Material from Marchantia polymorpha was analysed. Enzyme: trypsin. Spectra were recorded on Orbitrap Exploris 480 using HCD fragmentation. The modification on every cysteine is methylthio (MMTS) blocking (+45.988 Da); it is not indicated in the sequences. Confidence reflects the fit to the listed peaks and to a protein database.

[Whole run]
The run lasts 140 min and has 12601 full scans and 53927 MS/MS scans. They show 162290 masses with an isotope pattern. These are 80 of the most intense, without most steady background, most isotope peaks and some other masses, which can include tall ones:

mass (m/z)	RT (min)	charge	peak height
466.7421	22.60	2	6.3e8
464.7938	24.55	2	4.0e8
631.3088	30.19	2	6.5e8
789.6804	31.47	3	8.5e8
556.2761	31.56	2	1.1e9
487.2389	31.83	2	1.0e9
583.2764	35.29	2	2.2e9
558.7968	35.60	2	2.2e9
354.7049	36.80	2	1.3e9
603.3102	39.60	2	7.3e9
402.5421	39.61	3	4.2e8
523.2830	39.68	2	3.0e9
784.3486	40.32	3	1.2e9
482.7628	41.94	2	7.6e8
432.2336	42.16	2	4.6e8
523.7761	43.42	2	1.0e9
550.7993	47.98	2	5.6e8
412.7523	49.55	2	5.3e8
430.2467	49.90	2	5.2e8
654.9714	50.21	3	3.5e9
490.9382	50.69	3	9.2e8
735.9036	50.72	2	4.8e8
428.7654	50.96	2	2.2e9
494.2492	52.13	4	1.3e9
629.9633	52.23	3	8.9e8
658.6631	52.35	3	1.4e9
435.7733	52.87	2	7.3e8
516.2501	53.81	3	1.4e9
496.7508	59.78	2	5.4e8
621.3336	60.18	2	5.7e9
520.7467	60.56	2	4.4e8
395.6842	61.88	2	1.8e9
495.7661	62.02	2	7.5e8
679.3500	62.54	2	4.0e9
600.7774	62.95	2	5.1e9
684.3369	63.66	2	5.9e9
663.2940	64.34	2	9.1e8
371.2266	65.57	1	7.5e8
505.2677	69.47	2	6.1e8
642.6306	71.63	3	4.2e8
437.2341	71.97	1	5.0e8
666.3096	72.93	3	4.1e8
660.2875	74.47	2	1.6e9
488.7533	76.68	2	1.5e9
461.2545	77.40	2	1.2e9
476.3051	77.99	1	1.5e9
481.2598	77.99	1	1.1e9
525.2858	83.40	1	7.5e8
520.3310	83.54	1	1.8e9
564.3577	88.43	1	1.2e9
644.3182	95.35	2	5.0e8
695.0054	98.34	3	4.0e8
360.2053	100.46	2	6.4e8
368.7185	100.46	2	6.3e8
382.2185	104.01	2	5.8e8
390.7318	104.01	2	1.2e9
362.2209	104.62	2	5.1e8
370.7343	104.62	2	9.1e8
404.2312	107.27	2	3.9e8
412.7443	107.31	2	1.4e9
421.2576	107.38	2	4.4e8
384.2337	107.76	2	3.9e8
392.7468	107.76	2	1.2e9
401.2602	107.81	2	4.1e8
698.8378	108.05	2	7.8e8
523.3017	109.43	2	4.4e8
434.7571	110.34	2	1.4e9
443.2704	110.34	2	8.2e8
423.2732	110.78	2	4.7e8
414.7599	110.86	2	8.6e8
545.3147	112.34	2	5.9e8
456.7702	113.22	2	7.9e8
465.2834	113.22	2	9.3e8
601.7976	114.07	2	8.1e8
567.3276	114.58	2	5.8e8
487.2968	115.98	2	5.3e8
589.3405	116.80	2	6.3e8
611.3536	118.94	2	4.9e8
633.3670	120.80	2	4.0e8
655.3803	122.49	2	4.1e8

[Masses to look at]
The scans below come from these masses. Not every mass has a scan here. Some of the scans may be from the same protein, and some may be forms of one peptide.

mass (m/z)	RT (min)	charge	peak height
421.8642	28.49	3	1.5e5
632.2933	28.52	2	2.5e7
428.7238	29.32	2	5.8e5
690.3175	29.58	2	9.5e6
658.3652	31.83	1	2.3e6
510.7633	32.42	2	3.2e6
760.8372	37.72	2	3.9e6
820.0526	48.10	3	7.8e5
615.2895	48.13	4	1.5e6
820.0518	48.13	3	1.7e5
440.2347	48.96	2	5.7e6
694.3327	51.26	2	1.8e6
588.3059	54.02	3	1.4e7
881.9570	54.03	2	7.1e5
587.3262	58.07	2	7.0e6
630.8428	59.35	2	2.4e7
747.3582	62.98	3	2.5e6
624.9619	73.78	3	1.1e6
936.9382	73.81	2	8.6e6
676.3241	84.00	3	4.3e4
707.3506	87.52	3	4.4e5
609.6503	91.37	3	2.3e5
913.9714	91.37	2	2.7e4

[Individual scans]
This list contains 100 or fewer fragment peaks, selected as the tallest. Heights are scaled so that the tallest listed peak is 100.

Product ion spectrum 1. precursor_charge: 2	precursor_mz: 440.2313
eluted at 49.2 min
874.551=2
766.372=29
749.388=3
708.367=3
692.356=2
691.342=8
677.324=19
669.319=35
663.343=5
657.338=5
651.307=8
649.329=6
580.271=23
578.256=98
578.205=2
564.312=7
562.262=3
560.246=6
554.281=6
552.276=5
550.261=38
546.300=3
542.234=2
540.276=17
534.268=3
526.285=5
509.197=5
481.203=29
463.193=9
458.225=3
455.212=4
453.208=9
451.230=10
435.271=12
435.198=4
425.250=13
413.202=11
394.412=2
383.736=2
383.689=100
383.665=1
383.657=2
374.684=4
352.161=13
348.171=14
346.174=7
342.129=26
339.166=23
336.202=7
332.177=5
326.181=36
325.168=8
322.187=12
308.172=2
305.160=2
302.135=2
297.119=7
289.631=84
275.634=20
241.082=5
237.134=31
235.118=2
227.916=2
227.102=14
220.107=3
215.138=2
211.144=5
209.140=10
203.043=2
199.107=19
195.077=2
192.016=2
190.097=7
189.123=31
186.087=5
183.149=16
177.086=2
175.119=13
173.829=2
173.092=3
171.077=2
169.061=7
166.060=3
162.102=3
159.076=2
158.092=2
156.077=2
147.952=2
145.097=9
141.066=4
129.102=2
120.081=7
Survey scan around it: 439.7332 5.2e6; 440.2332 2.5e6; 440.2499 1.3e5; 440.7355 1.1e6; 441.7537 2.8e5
Call: LPEDVHVA
Probability: 0.99
Protein: Uncharacterized protein (AXG93_163s1270, A0A176VCA7)
Assignments: y7^2 383.689; int(PEDVH) 578.256; y3 326.181; y6 669.319; y2 189.123; int(EDVH) 481.203; y7 766.372; int(PED) 342.129; int(PEDVHV) 677.324; y5 540.276; a2 183.149; int(DVH) 352.161; y4 425.250; int(DVHV) 451.230; b6 691.342; y6-H2O 651.307; int(VHV) 336.202; b6^2 346.174; b5 554.281; a6 663.343; b2 211.144; a5 526.285; b4 455.212; y7-H2O^2 374.684; y3-H2O 308.172

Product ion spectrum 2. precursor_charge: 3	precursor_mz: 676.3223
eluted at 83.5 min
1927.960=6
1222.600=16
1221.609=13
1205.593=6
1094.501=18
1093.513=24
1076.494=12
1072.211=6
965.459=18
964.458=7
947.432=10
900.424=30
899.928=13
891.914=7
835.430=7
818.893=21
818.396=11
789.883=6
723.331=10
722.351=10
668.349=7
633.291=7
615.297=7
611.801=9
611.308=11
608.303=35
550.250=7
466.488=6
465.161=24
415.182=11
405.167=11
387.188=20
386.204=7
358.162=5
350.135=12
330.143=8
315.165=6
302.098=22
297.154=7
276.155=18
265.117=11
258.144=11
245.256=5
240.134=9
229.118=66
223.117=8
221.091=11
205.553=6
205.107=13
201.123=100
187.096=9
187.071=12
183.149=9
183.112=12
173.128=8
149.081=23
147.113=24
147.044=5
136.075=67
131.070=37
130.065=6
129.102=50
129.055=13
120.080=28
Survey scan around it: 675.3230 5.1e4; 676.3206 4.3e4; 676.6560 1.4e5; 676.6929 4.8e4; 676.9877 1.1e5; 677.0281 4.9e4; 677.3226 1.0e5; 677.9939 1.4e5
Call: VEYGEDIKEELNGFQEK
Probability: 0.99
Protein: Uncharacterized protein (AXG93_163s1270, A0A176VCA7)
Assignments: a2 201.123; imm(Y) 136.075; b2 229.118; y1-H2O 129.102; y5 608.303; imm(F) 120.080; y9 1093.513; int(YGED) 465.161; y1 147.113; int(GED) 302.098; y14^2+i 818.893; y3-NH3 387.188; y2 276.155; y15^2 899.928; y10 1221.609; y9-NH3 1076.494; int(EYG) 350.135; int(GE) 187.071; y14^2 818.396; int(YG) 221.091; int(GEDI) 415.182; y2-H2O 258.144; y10^2 611.308; y6 722.351; y3-H2O 386.204; y7 835.430; y13^2 789.883; int(EDI) 358.162

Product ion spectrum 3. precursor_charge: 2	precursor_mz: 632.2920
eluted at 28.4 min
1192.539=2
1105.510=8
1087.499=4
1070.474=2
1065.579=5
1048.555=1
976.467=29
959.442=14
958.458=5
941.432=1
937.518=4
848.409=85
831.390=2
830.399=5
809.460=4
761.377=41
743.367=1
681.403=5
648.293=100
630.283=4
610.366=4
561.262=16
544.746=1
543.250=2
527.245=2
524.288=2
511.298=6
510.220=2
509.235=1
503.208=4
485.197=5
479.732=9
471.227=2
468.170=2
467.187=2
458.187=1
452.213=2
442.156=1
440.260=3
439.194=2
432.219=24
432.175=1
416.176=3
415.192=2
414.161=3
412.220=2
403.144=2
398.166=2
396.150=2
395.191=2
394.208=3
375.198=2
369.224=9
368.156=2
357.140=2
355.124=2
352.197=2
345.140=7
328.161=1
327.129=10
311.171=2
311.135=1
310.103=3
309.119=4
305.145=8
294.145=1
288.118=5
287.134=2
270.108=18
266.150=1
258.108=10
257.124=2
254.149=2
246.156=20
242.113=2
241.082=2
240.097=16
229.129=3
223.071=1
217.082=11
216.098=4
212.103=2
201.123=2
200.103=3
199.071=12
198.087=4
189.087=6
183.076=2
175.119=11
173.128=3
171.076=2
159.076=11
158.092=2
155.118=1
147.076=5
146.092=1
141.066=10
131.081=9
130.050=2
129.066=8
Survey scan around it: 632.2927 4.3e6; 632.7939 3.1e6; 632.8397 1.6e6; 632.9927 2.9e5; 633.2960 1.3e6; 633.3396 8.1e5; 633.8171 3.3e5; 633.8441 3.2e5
Call: ASEQSISEGEAR
Probability: 0.99
Protein: Uncharacterized protein (AXG93_163s1270, A0A176VCA7)
Assignments: y6 648.293; y8 848.409; y7 761.377; y9 976.467; y4 432.219; y2 246.156; b3-H2O 270.108; int(EQ-H2O) 240.097; y5 561.262; y9-NH3 959.442; int(SE-H2O) 199.071; b2 159.076; y1 175.119; int(SE) 217.082; b2-H2O 141.066; int(EQ) 258.108; int(SEQ-H2O) 327.129; y9-H2O^2 479.732; a2 131.081; y10 1105.510; int(SEQ) 345.140; int(SE-CO) 189.087; y8-H2O 830.399; y9-H2O 958.458; b5-H2O 485.197; b3 288.118; b5 503.208; int(QS) 216.098; y10-H2O 1087.499; int(QS-H2O) 198.087; y6-H2O 630.283; int(SI-CO) 173.128; b4 416.176; y2-NH3 229.129; y8-NH3 831.390; b4-H2O 398.166; y5-H2O 543.250; y4-NH3 415.192; y11 1192.539; y3 375.198; int(SEGE) 403.144; y1-NH3 158.092; int(SI) 201.123; y7-H2O 743.367; y10-NH3^2 544.746

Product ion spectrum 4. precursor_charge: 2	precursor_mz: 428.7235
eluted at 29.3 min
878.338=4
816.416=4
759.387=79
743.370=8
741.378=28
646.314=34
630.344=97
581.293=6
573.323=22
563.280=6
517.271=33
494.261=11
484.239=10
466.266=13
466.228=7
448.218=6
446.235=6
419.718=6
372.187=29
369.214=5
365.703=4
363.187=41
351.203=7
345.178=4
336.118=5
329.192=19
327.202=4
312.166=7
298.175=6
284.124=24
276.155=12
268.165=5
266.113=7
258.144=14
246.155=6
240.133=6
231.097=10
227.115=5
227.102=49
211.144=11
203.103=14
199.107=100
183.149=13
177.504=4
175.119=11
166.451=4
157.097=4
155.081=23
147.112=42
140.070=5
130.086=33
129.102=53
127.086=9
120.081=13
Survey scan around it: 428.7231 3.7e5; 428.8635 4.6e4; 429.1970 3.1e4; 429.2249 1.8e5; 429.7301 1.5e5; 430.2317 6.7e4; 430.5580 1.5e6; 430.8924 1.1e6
Call: PEGPLSEK
Probability: 0.99
Protein: Uncharacterized protein (AXG93_163s1270, A0A176VCA7)
Assignments: a2 199.107; y6 630.344; y7 759.387; y1-H2O 129.102; b2 227.102; y1 147.112; y3 363.187; y1-NH3 130.086; y7-H2O 741.378; b3 284.124; int(GP) 155.081; y5 573.323; y2-H2O 258.144; int(PL-CO) 183.149; a5 466.266; y2 276.155; b5 494.261; int(PL) 211.144; int(GP-CO) 127.086; b3-H2O 266.113; int(PLS) 298.175; b6-H2O 563.280; b6 581.293; precursor-H2O^2 419.718; int(GPL) 268.165; y3-H2O 345.178

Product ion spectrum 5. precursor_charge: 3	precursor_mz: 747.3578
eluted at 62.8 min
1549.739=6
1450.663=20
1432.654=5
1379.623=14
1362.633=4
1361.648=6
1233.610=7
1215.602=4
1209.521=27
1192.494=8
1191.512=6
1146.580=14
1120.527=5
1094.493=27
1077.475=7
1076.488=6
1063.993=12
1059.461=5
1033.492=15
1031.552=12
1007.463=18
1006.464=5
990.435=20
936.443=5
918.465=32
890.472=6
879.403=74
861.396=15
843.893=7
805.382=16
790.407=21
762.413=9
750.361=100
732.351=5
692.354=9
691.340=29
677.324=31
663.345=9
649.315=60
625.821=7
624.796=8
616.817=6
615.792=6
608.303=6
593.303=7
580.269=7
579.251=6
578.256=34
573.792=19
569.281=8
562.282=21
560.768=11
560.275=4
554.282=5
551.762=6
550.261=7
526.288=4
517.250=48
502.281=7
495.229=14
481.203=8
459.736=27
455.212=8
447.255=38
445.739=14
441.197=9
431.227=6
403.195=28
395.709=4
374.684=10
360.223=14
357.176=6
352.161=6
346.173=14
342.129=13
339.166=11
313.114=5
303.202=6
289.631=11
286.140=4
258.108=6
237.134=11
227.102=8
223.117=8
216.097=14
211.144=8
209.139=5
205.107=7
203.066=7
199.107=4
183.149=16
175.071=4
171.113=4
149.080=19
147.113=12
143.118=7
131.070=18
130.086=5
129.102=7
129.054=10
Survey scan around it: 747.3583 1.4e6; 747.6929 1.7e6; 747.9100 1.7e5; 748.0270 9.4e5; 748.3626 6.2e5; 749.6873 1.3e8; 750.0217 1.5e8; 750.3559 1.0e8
Against scan 1, the neutral mass is about 1360.60 Da heavier. The peaks in common include scan 1's b2, b4, b5, b6 and b6^2. Moved by the same mass, divided by the ion's charge: that scan's y2 to 1549.739 (y16 here), y7^2 to 1063.993 (y21^2 here).
Call: LPEDVHVAGIDSQETSDSGGVK
Probability: 0.99
Protein: Uncharacterized protein (AXG93_163s1270, A0A176VCA7)
Assignments: y8 750.361; y9 879.403; y7 649.315; y5 447.255; int(PEDVH) 578.256; b9 918.465; int(PEDVHV) 677.324; b6 691.340; y12 1209.521; y11 1094.493; b9^2 459.736; y6 562.282; b7 790.407; y10-NH3 990.435; y15 1450.663; b11^2 573.792; y10 1007.463; a2 183.149; y9-H2O 861.396; b11 1146.580; y14 1379.623; b6^2 346.173; int(SQ) 216.097; y4 360.223; y10-H2O^2 495.229; int(PED) 342.129; b10 1031.552; y1 147.113; y21^2 1063.993; int(VH) 237.134; int(PEDV) 441.197; a7 762.413; a6 663.345; int(PE) 227.102; b2 211.144; y12-NH3 1192.494; b4 455.212; int(EDVH) 481.203; int(DS) 203.066; int(VA-CO) 143.118; b12 1233.610; y1-H2O 129.102; y17^2 843.893; y11-NH3 1077.475; y3 303.202; y16 1549.739; int(AGID) 357.176; b12-H2O^2 608.303; b8^2 431.227; y12-H2O 1191.512; int(DVH) 352.161; int(QE) 258.108; a9 890.472; y11-H2O 1076.488; precursor^2 1120.527; y8-H2O 732.351; y1-NH3 130.086; b5 554.282; y20-H2O^2 1006.464; y15-H2O 1432.654; int(VH-CO) 209.139; b7^2 395.709; int(DS-CO) 175.071; b12-H2O 1215.602; int(PE-CO) 199.107; a5 526.288; int(GID) 286.140; int(VA) 171.113

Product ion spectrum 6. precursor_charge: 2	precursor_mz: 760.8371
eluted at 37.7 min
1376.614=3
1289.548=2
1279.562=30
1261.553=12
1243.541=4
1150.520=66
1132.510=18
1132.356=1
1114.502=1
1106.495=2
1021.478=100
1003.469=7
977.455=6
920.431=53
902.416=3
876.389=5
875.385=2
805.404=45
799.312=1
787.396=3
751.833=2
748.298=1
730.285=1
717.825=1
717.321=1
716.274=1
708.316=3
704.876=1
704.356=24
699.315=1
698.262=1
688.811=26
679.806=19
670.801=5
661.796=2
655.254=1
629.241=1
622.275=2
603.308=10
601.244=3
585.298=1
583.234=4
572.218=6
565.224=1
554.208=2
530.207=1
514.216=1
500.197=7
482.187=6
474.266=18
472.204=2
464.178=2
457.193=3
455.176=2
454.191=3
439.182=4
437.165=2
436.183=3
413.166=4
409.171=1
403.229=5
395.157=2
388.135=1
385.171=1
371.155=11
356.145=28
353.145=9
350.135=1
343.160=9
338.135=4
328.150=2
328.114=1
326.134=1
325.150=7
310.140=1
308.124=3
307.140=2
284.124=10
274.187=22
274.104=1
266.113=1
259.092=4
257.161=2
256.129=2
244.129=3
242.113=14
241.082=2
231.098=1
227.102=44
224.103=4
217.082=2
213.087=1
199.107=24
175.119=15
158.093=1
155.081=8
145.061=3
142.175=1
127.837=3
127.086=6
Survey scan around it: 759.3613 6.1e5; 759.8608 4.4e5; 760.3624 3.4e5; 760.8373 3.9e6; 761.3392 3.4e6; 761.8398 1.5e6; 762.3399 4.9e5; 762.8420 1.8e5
Call: SGPEETDTTEAEVR
Probability: 0.99
Protein: Uncharacterized protein (AXG93_163s1270, A0A176VCA7)
Assignments: y9 1021.478; y10 1150.520; y8 920.431; y7 805.404; int(PE) 227.102; y11 1279.562; int(PEE) 356.145; y12^2 688.811; int(PE-CO) 199.107; y6 704.356; y2 274.187; y12-H2O^2 679.806; y4 474.266; y10-H2O 1132.510; y1 175.119; b3 242.113; y11-H2O 1261.553; b4 371.155; y5 603.308; int(GPE) 284.124; a4 343.160; b4-H2O 353.145; int(GP) 155.081; y9-H2O 1003.469; b5 500.197; b5-H2O 482.187; int(GP-CO) 127.086; int(PEETD) 572.218; y3 403.229; b3-H2O 224.103; int(PEE-H2O) 338.135; int(GPEE) 413.166; int(EE) 259.092; b6-H2O 583.234; y13-H2O^2 708.316; int(PEET) 457.193; y12 1376.614; y8-H2O 902.416; y7-H2O 787.396; b6 601.244; b2 145.061; a5 472.204; precursor-H2O^2 751.833; int(TD) 217.082; int(EE-H2O) 241.082; y2-NH3 257.161; int(ET-H2O) 213.087; int(ET) 231.098; b7-H2O 698.262; b7 716.274; y13^2+i 717.825; y1-NH3 158.093; y5-H2O 585.298; y13^2 717.321; b8-H2O 799.312; int(GPE-H2O) 266.113

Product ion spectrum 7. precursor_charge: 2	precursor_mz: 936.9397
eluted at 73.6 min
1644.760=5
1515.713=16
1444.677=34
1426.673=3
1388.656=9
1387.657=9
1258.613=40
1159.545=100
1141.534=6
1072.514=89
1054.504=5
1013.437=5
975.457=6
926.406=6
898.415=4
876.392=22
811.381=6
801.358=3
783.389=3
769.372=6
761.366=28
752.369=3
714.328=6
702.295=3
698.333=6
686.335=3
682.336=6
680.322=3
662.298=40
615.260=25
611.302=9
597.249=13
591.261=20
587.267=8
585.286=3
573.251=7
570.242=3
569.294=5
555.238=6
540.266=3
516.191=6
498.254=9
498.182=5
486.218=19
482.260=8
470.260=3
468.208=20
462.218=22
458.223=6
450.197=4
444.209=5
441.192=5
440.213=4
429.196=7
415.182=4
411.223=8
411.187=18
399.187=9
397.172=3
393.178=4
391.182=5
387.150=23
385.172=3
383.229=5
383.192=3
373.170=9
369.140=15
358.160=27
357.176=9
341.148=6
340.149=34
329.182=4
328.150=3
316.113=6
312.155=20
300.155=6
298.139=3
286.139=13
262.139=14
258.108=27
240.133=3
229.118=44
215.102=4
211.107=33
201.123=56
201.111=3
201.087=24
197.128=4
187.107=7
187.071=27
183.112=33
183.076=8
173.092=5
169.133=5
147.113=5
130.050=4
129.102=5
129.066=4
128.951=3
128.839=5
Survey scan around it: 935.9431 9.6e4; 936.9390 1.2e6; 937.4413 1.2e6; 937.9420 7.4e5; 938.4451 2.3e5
Call: EVEAGEVSPVDVAEAEDK
Probability: 0.99
Protein: Uncharacterized protein (AXG93_163s1270, A0A176VCA7)
Assignments: y11 1159.545; y10 1072.514; a2 201.123; b2 229.118; y12 1258.613; y6 662.298; b3-H2O 340.149; y14 1444.677; b2-H2O 211.107; y7 761.366; int(GE) 187.071; b3 358.160; int(EAG) 258.108; b6 615.260; int(EA) 201.087; int(EAGE) 387.150; y4 462.218; y8 876.392; b5-H2O 468.208; y5 591.261; int(PVD) 312.155; b5 486.218; b4-H2O 411.187; y15 1515.713; y2 262.139; b6-H2O 597.249; int(GEV) 286.139; int(SPVD) 399.187; y13+i 1388.656; y13 1387.657; y3-H2O 373.170; int(PVDVAE) 611.302; int(VEAG) 357.176; int(PVDVA) 482.260; int(PVDV) 411.223; int(EA-H2O) 183.076; a6 587.267; y5-H2O 573.251; int(VS) 187.107; b4 429.196; a5 458.223; int(AED) 316.113; y9 975.457; b7 714.328; int(VEA) 300.155; y11-H2O 1141.534; y3 391.182; int(EA-CO) 173.092; y16 1644.760; y1 147.113; y4-H2O 444.209; y1-H2O 129.102; int(PV-CO) 169.133; y10-H2O 1054.504; int(VSPV) 383.229; b9 898.415; int(DVAE) 415.182; int(PV) 197.128; int(AG) 129.066; int(VD) 215.102; a7 686.335; y14-H2O 1426.673; b8 801.358

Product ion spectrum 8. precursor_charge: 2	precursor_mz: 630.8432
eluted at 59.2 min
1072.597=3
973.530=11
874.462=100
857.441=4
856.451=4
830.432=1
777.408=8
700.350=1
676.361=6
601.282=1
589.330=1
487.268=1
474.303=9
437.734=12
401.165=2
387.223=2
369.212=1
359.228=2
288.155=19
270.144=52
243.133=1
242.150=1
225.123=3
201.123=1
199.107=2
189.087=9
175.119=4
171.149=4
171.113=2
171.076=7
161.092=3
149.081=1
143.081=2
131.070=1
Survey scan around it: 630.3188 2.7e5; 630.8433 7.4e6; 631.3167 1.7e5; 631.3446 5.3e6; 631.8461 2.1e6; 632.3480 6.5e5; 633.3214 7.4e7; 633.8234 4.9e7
Call: STVVPTSDSLVR
Probability: 0.99
Protein: Uncharacterized protein (AXG93_163s1270, A0A176VCA7)
Assignments: y8 874.462; b3-H2O 270.144; b3 288.155; y8^2 437.734; y9 973.530; y4 474.303; b2 189.087; y7 777.408; b2-H2O 171.076; y6 676.361; y1 175.119; y8-H2O 856.451; y8-NH3 857.441; y10 1072.597; a2 161.092; b4 387.223; a4 359.228; int(PT) 199.107; int(PT-CO) 171.113; int(PTSD) 401.165; int(PTSDSL) 601.282; y9^2 487.268; y5 589.330; int(TV) 201.123; b4-H2O 369.212

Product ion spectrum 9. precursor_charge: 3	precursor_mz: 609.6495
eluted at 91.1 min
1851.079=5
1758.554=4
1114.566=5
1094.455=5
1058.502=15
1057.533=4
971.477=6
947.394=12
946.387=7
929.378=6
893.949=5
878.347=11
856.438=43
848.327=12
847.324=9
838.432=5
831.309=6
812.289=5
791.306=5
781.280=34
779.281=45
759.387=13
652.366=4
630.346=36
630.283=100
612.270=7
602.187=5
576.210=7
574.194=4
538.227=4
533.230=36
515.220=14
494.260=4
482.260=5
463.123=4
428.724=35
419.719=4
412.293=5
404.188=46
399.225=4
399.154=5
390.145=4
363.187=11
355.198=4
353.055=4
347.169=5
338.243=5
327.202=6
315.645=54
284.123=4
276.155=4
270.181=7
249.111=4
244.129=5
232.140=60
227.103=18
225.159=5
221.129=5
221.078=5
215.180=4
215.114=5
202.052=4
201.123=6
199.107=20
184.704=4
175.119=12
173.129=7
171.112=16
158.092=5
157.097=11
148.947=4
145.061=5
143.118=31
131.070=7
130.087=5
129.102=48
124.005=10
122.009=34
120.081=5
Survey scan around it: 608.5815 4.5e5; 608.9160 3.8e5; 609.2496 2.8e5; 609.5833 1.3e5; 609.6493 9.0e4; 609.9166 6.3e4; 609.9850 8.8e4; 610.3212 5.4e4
Against scan 4, the neutral mass is about 970.49 Da heavier. The peaks in common include that scan's y2, y3, y6 and y7.
Call: GLVGLETVSDPEGPLSEK
Probability: 0.99
Protein: Uncharacterized protein (AXG93_163s1270, A0A176VCA7)
Assignments: y1-H2O 129.102; y8 856.438; y6 630.346; y8^2 428.724; a2 143.118; b2 171.112; y10 1058.502; y7 759.387; y3 363.187; b3 270.181; b4 327.202; y8-H2O 838.432; y1-NH3 130.087; int(PEG) 284.123; int(PEGPL) 494.260; b7-H2O 652.366; y8-H2O^2 419.719; y2 276.155; int(VGLE) 399.225; int(GPLS) 355.198

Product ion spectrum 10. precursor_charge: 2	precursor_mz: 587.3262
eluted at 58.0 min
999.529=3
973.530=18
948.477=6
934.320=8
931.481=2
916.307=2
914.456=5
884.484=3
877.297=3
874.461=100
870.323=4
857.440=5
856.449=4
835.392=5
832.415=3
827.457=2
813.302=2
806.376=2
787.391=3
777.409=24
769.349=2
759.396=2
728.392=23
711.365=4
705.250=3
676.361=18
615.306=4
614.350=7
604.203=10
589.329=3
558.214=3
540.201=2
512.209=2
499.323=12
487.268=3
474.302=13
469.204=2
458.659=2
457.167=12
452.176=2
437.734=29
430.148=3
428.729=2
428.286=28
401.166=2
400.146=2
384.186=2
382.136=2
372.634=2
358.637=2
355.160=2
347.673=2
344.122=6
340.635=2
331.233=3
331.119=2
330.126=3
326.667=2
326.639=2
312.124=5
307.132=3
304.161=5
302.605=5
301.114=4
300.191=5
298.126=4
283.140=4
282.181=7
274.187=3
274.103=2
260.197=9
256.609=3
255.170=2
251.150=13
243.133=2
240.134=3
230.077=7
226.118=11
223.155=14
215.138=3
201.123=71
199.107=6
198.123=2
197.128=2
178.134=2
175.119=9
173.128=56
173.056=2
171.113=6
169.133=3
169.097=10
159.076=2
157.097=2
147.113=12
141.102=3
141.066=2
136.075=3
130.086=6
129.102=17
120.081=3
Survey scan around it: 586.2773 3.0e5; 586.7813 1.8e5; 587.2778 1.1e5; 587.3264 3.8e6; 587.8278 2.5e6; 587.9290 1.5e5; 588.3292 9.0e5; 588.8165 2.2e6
Relative to scan 8, the neutral mass is about 87.03 Da lighter. Shared peaks include scan 8's y4, y5, y6, y7, y8, y8^2, y9 and y9^2. Moved by the same mass: scan 8's b3 to 201.123 (b2 here), b4 to 300.191 (b3 here).
Call: TVVPTSDSLVR
Probability: 0.99
Protein: Uncharacterized protein (AXG93_163s1270, A0A176VCA7)
Assignments: y8 874.461; b2 201.123; a2 173.128; y8^2 437.734; y7 777.409; y6 676.361; y9 973.530; y4 474.302; y1 175.119; b3-H2O 282.181; int(PT-CO) 171.113; int(PT) 199.107; b3 300.191; y8-NH3 857.440; y8-H2O 856.449; b10 999.529; y5 589.329; y2 274.187; int(VP-CO) 169.133; y9^2 487.268; int(VP) 197.128; y8-H2O^2 428.729; int(PTSD) 401.166; y7-H2O 759.396

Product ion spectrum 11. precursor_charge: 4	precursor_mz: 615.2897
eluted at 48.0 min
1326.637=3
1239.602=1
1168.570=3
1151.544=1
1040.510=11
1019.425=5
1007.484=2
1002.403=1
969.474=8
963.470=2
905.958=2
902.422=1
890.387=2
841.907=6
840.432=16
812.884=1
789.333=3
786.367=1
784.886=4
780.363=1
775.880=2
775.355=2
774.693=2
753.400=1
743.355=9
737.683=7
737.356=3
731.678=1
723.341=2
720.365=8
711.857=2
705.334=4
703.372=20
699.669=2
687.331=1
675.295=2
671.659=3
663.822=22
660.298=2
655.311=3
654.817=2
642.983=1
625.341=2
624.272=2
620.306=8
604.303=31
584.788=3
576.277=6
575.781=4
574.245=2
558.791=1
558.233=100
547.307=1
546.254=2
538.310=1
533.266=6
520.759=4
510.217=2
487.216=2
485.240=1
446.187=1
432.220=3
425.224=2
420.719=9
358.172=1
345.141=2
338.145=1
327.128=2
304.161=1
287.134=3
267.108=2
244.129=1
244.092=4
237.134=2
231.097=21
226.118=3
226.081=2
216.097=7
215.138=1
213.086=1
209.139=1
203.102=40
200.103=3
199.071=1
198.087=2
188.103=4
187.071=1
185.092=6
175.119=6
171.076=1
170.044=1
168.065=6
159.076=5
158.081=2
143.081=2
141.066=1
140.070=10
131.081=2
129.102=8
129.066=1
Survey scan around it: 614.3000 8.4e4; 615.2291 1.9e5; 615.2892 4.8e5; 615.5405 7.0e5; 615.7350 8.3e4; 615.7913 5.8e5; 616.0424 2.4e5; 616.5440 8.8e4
Call: TENTSDKNELSAQAEHVATQER
Probability: 0.99
Protein: Uncharacterized protein (AXG93_163s1270, A0A176VCA7)
Assignments: a2 203.102; y5 604.303; y12^2 663.822; b2 231.097; y6 703.372; y7 840.432; y9 1040.510; y7^2 420.719; y20^3 743.355; y11^2 620.306; y13^2 720.365; y8 969.474; int(NT) 216.097; y15^2 841.907; y1 175.119; y4 533.266; y10-NH3^2 576.277; b9 1019.425; int(SA) 159.076; int(NT-CO) 188.103; y9^2 520.759; int(EN) 244.092; y19^3 705.334; y10-H2O^2 575.781; y14^2 784.886; y10^2 584.788; int(AQ) 200.103; y2-NH3 287.134; y18^3 671.659; y12 1326.637; y10 1168.570; y3 432.220; y12-NH3^2 655.311; int(SA-CO) 131.081; y17^2 963.470; b3 345.141; y12-H2O^2 654.817; y14-H2O^2 775.880; b8 890.387; int(HV) 237.134; y16^2 905.958; int(EH) 267.108; int(DKNE) 487.216; b9^2 510.217; int(EN-H2O) 226.081; b3-H2O 327.128; int(NT-H2O) 198.087; y13-NH3^2 711.857; y8^2 485.240; y21^3 786.367; int(AEH) 338.145; y11 1239.602; int(DKN) 358.172; b9-NH3 1002.403; int(SA-H2O) 141.066; b4 446.187; int(DK) 244.129; b2-H2O 213.086; y2 304.161; y10-NH3 1151.544; int(HV-CO) 209.139

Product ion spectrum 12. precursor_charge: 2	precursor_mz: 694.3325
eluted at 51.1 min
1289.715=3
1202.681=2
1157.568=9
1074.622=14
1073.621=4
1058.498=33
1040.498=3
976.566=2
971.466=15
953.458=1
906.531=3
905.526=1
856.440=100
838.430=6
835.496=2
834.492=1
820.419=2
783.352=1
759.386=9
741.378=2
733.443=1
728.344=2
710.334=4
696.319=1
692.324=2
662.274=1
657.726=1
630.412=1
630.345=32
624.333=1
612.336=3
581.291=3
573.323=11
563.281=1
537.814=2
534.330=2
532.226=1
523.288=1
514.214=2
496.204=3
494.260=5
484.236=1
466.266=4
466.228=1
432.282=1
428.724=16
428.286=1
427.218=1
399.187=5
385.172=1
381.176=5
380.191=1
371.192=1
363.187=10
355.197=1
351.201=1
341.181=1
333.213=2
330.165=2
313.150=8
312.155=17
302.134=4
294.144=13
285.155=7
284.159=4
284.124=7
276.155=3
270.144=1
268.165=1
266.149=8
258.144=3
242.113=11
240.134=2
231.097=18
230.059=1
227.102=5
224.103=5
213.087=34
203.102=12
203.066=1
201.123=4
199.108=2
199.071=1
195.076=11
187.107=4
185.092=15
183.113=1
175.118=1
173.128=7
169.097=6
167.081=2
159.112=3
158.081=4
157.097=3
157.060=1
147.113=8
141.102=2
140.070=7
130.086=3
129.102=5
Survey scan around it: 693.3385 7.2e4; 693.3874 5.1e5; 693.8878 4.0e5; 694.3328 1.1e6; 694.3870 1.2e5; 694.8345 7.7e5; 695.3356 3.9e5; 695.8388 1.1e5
Relative to scan 9, this peptide measures about 439.28 Da lighter. Shared peaks include that scan's y2, y3, y6, y7, y8, y8^2 and y10.
Call: ETVSDPEGPLSEK
Probability: 0.99
Protein: Uncharacterized protein (AXG93_163s1270, A0A176VCA7)
Assignments: y8 856.440; b2-H2O 213.087; y10 1058.498; y6 630.345; b2 231.097; b3-H2O 312.155; y8^2 428.724; y9 971.466; a2 203.102; y5 573.323; y3 363.187; y11 1157.568; y7 759.386; y1 147.113; int(PEG) 284.124; int(TV-CO) 173.128; y8-H2O 838.430; int(VS-H2O) 169.097; int(PEGPL) 494.260; y1-H2O 129.102; int(PEGP) 381.176; b4-H2O 399.187; int(PE) 227.102; int(VS) 187.107; int(VSD) 302.134; int(TV) 201.123; int(PEGPLS) 581.291; y2-H2O 258.144; y2 276.155; int(VS-CO) 159.112; y1-NH3 130.086; y6-H2O 612.336; y7-H2O 741.378; int(PE-CO) 199.108; b3 330.165; b5-H2O 514.214; b5 532.226; int(TV-H2O) 183.113; y9-H2O 953.458; int(SD) 203.066; int(PLSE) 427.218; y7-H2O^2 371.192; int(GPLS) 355.197; int(GPL) 268.165

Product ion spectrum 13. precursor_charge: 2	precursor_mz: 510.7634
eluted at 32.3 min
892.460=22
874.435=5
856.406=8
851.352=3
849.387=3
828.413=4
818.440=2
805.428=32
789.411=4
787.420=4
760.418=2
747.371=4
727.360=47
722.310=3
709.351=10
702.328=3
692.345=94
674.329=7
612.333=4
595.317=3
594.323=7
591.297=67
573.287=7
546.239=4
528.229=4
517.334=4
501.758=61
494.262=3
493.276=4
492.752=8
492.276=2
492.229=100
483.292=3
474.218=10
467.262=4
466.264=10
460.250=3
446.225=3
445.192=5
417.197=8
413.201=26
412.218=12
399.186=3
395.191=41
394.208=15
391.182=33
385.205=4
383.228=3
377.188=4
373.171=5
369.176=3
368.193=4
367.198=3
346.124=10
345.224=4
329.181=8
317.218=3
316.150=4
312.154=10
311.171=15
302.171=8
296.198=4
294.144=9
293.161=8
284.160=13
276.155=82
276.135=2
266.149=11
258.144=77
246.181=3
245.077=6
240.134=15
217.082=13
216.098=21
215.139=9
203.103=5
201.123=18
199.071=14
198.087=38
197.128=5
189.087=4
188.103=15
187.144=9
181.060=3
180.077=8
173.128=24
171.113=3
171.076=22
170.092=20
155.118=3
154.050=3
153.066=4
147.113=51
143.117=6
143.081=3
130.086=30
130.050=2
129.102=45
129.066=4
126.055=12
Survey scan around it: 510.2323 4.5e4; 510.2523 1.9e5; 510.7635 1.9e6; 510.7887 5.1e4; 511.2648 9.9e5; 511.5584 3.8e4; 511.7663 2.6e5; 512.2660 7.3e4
Call: QSLTVTDEK
Probability: 0.99
Protein: Uncharacterized protein (AXG93_163s1270, A0A176VCA7)
Assignments: y4 492.229; y6 692.345; y2 276.155; y2-H2O 258.144; y5 591.297; precursor-H2O^2 501.758; y1 147.113; b7-H2O 727.360; y1-H2O 129.102; b2-H2O 198.087; y3 391.182; y7 805.428; y1-NH3 130.086; b4-NH3 413.201; int(SL-CO) 173.128; y8 892.460; b2 216.098; int(SL) 201.123; b3-H2O 311.171; a2 188.103; b2-NH3 199.071; int(SLT-H2O) 284.160; int(TD) 217.082; b4-H2O 412.218; b3-NH3 312.154; int(TDE) 346.124; y4-H2O 474.218; int(LT) 215.139; int(LT-CO) 187.144; b8-H2O 856.406; int(TVTD) 417.197; int(SLT) 302.171; b3 329.181; y5-H2O 573.287; y6-H2O 674.329; int(DE) 245.077; int(LT-H2O) 197.128; y3-H2O 373.171; int(VTDE) 445.192; y7-H2O 787.420; int(VTD) 316.150; b6-H2O 612.333; int(TD-CO) 189.087

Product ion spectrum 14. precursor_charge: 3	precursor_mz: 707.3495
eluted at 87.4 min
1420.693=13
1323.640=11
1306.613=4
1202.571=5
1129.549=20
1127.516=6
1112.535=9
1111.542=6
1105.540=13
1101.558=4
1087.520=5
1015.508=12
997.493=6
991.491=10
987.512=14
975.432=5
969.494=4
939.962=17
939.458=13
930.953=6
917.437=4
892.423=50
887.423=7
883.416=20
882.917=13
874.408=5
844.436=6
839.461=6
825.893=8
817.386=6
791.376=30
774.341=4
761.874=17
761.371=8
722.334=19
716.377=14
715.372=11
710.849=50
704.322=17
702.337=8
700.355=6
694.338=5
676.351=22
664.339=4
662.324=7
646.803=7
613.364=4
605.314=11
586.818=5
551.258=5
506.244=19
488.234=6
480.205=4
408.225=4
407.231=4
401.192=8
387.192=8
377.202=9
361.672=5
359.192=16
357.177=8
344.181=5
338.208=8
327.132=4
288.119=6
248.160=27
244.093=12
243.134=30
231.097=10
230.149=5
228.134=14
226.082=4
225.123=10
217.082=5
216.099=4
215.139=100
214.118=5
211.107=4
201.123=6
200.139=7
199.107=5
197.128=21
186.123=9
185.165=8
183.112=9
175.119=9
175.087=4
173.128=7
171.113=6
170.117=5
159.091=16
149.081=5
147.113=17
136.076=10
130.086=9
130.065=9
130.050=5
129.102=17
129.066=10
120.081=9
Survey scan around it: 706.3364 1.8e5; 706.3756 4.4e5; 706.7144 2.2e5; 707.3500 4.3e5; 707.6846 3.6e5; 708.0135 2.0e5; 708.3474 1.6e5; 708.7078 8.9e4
Call: no peptide assigned

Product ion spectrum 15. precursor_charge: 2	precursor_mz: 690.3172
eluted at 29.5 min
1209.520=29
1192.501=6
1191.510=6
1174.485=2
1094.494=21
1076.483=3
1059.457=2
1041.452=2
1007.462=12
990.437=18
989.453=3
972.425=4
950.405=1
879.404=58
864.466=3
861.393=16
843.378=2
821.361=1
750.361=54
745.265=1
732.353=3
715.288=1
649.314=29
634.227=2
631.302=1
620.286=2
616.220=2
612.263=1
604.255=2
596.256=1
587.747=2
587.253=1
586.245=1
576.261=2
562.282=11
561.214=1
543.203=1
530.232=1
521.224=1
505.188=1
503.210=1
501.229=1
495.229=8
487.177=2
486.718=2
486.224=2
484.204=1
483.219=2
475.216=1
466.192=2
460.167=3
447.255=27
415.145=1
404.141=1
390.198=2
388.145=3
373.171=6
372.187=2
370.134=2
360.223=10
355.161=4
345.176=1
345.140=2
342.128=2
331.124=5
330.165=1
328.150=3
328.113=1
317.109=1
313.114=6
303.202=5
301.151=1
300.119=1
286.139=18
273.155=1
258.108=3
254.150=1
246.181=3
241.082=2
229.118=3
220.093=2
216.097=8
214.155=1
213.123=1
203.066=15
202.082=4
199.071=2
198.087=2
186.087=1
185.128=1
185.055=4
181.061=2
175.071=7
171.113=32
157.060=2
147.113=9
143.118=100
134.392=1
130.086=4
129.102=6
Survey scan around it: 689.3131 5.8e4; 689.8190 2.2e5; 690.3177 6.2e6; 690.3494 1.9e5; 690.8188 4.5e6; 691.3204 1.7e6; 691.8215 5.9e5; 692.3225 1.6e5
Against scan 5, this peptide measures about 860.43 Da lighter. Recurring here: scan 5's y5, y6, y7, y8, y9, y10, y11 and y12. Moved by the same mass: scan 5's b12 to 373.171 (b4 here).
Call: GIDSQETSDSGGVK
Probability: 0.99
Protein: Uncharacterized protein (AXG93_163s1270, A0A176VCA7)
Assignments: a2 143.118; y9 879.404; y8 750.361; b2 171.113; y12 1209.520; y7 649.314; y5 447.255; y11 1094.494; b3 286.139; y10-NH3 990.437; y9-H2O 861.393; int(DS) 203.066; y10 1007.462; y6 562.282; y4 360.223; y1 147.113; int(SQ) 216.097; y10-H2O^2 495.229; int(DS-CO) 175.071; b4 373.171; int(DSQ-H2O) 313.114; y12-NH3 1192.501; y1-H2O 129.102; y12-H2O 1191.510; y3 303.202; int(DSQ) 331.124; int(SGG) 202.082; y1-NH3 130.086; int(DS-H2O) 185.055; b4-H2O 355.161; int(ID) 229.118; int(QE) 258.108; y10-H2O 989.453; y2 246.181; y8-H2O 732.353; y11-H2O 1076.483; int(DSQE) 460.167; int(SQE) 345.140; int(SQ-H2O) 198.087; b5-H2O 483.219; b5 501.229; a4 345.176; y12-H2O^2 596.256; b5-NH3 484.204; y7-H2O 631.302; b6-H2O 612.263; int(SGGV) 301.151; int(DSGG) 317.109

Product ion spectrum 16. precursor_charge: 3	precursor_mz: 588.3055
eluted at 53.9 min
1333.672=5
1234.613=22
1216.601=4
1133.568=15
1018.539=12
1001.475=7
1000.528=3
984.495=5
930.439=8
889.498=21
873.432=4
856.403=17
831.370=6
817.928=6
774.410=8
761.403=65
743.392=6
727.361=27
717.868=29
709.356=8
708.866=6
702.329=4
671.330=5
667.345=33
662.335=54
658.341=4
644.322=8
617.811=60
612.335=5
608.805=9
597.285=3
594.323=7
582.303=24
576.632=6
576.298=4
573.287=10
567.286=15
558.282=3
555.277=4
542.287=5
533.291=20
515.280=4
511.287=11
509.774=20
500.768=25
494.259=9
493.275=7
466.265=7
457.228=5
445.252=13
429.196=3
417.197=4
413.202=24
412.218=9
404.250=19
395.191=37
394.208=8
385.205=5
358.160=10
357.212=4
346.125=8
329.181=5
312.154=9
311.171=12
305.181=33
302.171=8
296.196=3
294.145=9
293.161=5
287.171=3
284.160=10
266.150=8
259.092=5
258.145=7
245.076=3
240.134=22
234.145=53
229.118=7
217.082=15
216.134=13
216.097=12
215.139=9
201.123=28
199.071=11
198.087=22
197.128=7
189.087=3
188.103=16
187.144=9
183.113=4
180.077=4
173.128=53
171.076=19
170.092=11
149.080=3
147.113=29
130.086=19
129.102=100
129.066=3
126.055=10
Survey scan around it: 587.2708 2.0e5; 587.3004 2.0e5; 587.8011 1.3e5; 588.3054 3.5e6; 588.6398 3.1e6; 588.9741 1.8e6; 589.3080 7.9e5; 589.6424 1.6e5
Compared with scan 13, the neutral mass is about 742.38 Da heavier. Shared peaks include scan 13's b2, b3 and y1. Shifted by that mass: scan 13's y2 to 1018.539 (y9 here), y3 to 1133.568 (y10 here), y4 to 1234.613 (y11 here), y5 to 1333.672 (y12 here).
Call: QSLTVTDEKVEEVASK
Probability: 0.99
Protein: Uncharacterized protein (AXG93_163s1270, A0A176VCA7)
Assignments: y1-H2O 129.102; y7 761.403; y11^2 617.811; y6 662.335; y2 234.145; int(SL-CO) 173.128; y3 305.181; y12^2 667.345; y13^2 717.868; y1 147.113; int(SL) 201.123; b7-H2O 727.361; y9-H2O^2 500.768; b4-NH3 413.202; precursor-H2O^3 582.303; b2-H2O 198.087; y11 1234.613; y8 889.498; y9^2 509.774; y5 533.291; y1-NH3 130.086; y4 404.250; b8-H2O 856.403; a2 188.103; y10^2 567.286; int(TD) 217.082; y10 1133.568; y2-H2O 216.134; y8^2 445.252; y9 1018.539; b2 216.097; b3-H2O 311.171; b5-H2O 511.287; b2-NH3 199.071; int(SLT-H2O) 284.160; int(VEE) 358.160; y11-H2O^2 608.805; int(LT) 215.139; b3-NH3 312.154; b4-H2O 412.218; int(LT-CO) 187.144; y14^2 774.410; int(TDE) 346.125; int(SLT) 302.171; y6-H2O 644.322; y13-NH3^2 709.356; int(VE) 229.118; int(LT-H2O) 197.128; y5-H2O^2 258.145; y13-H2O^2 708.866; y15^2 817.928; y7-H2O 743.392; b10-H2O^2 542.287; b9-H2O 984.495; int(EE) 259.092; b12-H2O^2 671.330; b3 329.181; y12 1333.672; int(VEEV) 457.228; b6-H2O 612.335; int(SL-H2O) 183.113; y12-H2O^2 658.341; int(EKV) 357.212; int(TVTD) 417.197; y11-H2O 1216.601; y5-H2O 515.280; y10-H2O^2 558.282; int(DE) 245.076; int(EEVA) 429.196; y9-H2O 1000.528; y3-H2O 287.171; int(TD-CO) 189.087

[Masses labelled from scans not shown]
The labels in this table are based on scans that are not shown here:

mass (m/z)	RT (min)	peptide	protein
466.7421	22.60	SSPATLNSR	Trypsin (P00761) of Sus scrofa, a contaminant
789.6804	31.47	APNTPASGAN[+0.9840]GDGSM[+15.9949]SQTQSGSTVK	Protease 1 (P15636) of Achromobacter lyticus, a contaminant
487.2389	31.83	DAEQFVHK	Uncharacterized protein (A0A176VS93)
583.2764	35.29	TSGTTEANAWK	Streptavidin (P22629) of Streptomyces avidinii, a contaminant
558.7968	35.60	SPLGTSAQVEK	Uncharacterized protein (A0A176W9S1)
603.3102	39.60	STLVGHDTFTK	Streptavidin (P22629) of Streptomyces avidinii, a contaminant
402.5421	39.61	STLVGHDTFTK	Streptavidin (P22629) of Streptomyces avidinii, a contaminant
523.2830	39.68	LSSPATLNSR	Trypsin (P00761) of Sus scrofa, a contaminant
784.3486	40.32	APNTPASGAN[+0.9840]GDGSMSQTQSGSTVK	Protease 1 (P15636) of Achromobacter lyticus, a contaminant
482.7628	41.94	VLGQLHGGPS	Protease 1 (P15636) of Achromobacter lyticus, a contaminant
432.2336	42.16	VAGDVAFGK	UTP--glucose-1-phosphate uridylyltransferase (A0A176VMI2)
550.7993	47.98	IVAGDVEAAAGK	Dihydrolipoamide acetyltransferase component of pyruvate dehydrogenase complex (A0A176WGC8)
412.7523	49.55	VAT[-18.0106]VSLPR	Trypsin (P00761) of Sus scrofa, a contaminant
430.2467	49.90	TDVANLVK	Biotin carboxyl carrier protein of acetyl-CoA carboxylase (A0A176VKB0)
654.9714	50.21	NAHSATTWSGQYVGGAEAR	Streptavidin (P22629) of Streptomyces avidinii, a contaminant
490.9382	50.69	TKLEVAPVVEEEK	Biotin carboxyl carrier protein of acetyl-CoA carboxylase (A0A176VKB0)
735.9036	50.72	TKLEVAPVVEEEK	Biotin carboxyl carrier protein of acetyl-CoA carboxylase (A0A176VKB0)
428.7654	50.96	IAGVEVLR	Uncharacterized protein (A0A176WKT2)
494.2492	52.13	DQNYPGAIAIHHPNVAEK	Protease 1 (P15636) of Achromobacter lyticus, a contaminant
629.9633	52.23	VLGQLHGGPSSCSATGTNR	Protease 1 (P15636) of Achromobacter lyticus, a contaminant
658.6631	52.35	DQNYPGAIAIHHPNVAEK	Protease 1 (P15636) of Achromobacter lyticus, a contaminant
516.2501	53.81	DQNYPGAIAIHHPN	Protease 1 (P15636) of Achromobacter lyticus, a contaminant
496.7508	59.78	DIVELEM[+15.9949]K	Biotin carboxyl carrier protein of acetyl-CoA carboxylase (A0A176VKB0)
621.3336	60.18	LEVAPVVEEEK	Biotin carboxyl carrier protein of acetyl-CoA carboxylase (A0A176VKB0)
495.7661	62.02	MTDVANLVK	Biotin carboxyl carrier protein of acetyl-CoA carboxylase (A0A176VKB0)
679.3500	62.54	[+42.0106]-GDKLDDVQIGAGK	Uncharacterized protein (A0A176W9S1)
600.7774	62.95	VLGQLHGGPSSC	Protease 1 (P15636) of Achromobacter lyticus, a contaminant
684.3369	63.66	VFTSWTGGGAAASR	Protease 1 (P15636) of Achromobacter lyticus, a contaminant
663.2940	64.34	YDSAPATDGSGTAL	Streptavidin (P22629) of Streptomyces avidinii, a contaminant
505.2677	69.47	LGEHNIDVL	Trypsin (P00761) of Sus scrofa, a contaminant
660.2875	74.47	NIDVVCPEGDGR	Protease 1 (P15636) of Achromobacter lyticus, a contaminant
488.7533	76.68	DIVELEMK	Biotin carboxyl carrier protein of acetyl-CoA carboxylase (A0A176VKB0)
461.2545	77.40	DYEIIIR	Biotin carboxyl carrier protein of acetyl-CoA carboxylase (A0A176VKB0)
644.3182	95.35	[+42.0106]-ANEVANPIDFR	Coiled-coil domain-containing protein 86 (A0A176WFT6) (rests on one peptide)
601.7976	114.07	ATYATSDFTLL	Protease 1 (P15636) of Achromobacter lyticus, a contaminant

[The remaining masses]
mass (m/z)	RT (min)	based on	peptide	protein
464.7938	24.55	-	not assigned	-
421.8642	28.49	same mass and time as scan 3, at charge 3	ASEQSISEGEAR	Uncharacterized protein (A0A176VCA7)
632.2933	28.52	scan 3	ASEQSISEGEAR	Uncharacterized protein (A0A176VCA7)
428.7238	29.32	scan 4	PEGPLSEK	Uncharacterized protein (A0A176VCA7)
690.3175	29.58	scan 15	GIDSQETSDSGGVK	Uncharacterized protein (A0A176VCA7)
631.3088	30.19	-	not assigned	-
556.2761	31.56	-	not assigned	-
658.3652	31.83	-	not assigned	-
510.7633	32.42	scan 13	QSLTVTDEK	Uncharacterized protein (A0A176VCA7)
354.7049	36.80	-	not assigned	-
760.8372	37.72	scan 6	SGPEETDTTEAEVR	Uncharacterized protein (A0A176VCA7)
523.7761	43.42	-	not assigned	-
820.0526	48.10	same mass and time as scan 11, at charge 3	TENTSDKNELSAQAEHVATQER	Uncharacterized protein (A0A176VCA7)
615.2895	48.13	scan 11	TENTSDKNELSAQAEHVATQER	Uncharacterized protein (A0A176VCA7)
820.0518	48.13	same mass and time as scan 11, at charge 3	TENTSDKNELSAQAEHVATQER	Uncharacterized protein (A0A176VCA7)
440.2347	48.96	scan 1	LPEDVHVA	Uncharacterized protein (A0A176VCA7)
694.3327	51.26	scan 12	ETVSDPEGPLSEK	Uncharacterized protein (A0A176VCA7)
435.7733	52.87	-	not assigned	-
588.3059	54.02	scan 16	QSLTVTDEKVEEVASK	Uncharacterized protein (A0A176VCA7)
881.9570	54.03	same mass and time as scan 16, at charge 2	QSLTVTDEKVEEVASK	Uncharacterized protein (A0A176VCA7)
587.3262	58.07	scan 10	TVVPTSDSLVR	Uncharacterized protein (A0A176VCA7)
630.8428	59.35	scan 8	STVVPTSDSLVR	Uncharacterized protein (A0A176VCA7)
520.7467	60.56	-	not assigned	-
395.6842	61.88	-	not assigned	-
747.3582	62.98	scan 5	LPEDVHVAGIDSQETSDSGGVK	Uncharacterized protein (A0A176VCA7)
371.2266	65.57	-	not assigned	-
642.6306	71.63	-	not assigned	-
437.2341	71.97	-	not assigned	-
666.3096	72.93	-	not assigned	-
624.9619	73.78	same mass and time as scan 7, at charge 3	EVEAGEVSPVDVAEAEDK	Uncharacterized protein (A0A176VCA7)
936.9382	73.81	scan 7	EVEAGEVSPVDVAEAEDK	Uncharacterized protein (A0A176VCA7)
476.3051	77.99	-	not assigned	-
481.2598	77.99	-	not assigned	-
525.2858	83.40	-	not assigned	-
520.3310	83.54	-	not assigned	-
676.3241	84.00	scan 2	VEYGEDIKEELNGFQEK	Uncharacterized protein (A0A176VCA7)
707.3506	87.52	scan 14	not assigned	-
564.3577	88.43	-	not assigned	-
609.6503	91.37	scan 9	GLVGLETVSDPEGPLSEK	Uncharacterized protein (A0A176VCA7)
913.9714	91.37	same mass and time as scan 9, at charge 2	GLVGLETVSDPEGPLSEK	Uncharacterized protein (A0A176VCA7)
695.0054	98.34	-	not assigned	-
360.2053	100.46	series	probably an ethoxylated polymer, one of a series 44.026 Da apart in neutral mass	-
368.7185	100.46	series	probably an ethoxylated polymer, one of a series 44.026 Da apart in neutral mass	-
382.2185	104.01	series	probably an ethoxylated polymer, one of a series 44.026 Da apart in neutral mass	-
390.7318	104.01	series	probably an ethoxylated polymer, one of a series 44.026 Da apart in neutral mass	-
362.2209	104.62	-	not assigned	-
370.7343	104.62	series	probably an ethoxylated polymer, one of a series 44.026 Da apart in neutral mass	-
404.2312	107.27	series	probably an ethoxylated polymer, one of a series 44.026 Da apart in neutral mass	-
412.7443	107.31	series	probably an ethoxylated polymer, one of a series 44.026 Da apart in neutral mass	-
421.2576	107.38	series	probably an ethoxylated polymer, one of a series 44.026 Da apart in neutral mass	-
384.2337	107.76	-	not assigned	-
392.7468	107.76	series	probably an ethoxylated polymer, one of a series 44.026 Da apart in neutral mass	-
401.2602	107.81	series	probably an ethoxylated polymer, one of a series 44.026 Da apart in neutral mass	-
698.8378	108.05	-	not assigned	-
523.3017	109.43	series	probably an ethoxylated polymer, one of a series 44.026 Da apart in neutral mass	-
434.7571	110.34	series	probably an ethoxylated polymer, one of a series 44.026 Da apart in neutral mass	-
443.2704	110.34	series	probably an ethoxylated polymer, one of a series 44.026 Da apart in neutral mass	-
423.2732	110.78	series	probably an ethoxylated polymer, one of a series 44.026 Da apart in neutral mass	-
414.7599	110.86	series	probably an ethoxylated polymer, one of a series 44.026 Da apart in neutral mass	-
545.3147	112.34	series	probably an ethoxylated polymer, one of a series 44.026 Da apart in neutral mass	-
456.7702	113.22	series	probably an ethoxylated polymer, one of a series 44.026 Da apart in neutral mass	-
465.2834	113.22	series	probably an ethoxylated polymer, one of a series 44.026 Da apart in neutral mass	-
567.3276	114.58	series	probably an ethoxylated polymer, one of a series 44.026 Da apart in neutral mass	-
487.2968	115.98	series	probably an ethoxylated polymer, one of a series 44.026 Da apart in neutral mass	-
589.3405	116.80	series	probably an ethoxylated polymer, one of a series 44.026 Da apart in neutral mass	-
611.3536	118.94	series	probably an ethoxylated polymer, one of a series 44.026 Da apart in neutral mass	-
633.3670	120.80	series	probably an ethoxylated polymer, one of a series 44.026 Da apart in neutral mass	-
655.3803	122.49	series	probably an ethoxylated polymer, one of a series 44.026 Da apart in neutral mass	-

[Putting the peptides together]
- Scans 1, 2, 3, 4, 5, 6, 7, 8, 9, 10, 11, 12, 13, 15 and 16: 15 peptides of Uncharacterized protein (AXG93_163s1270, A0A176VCA7). These scans cover residues 378-399, 502-537, 594-611, 632-649, 654-670, 717-728 and 734-761 of its 1384 residues.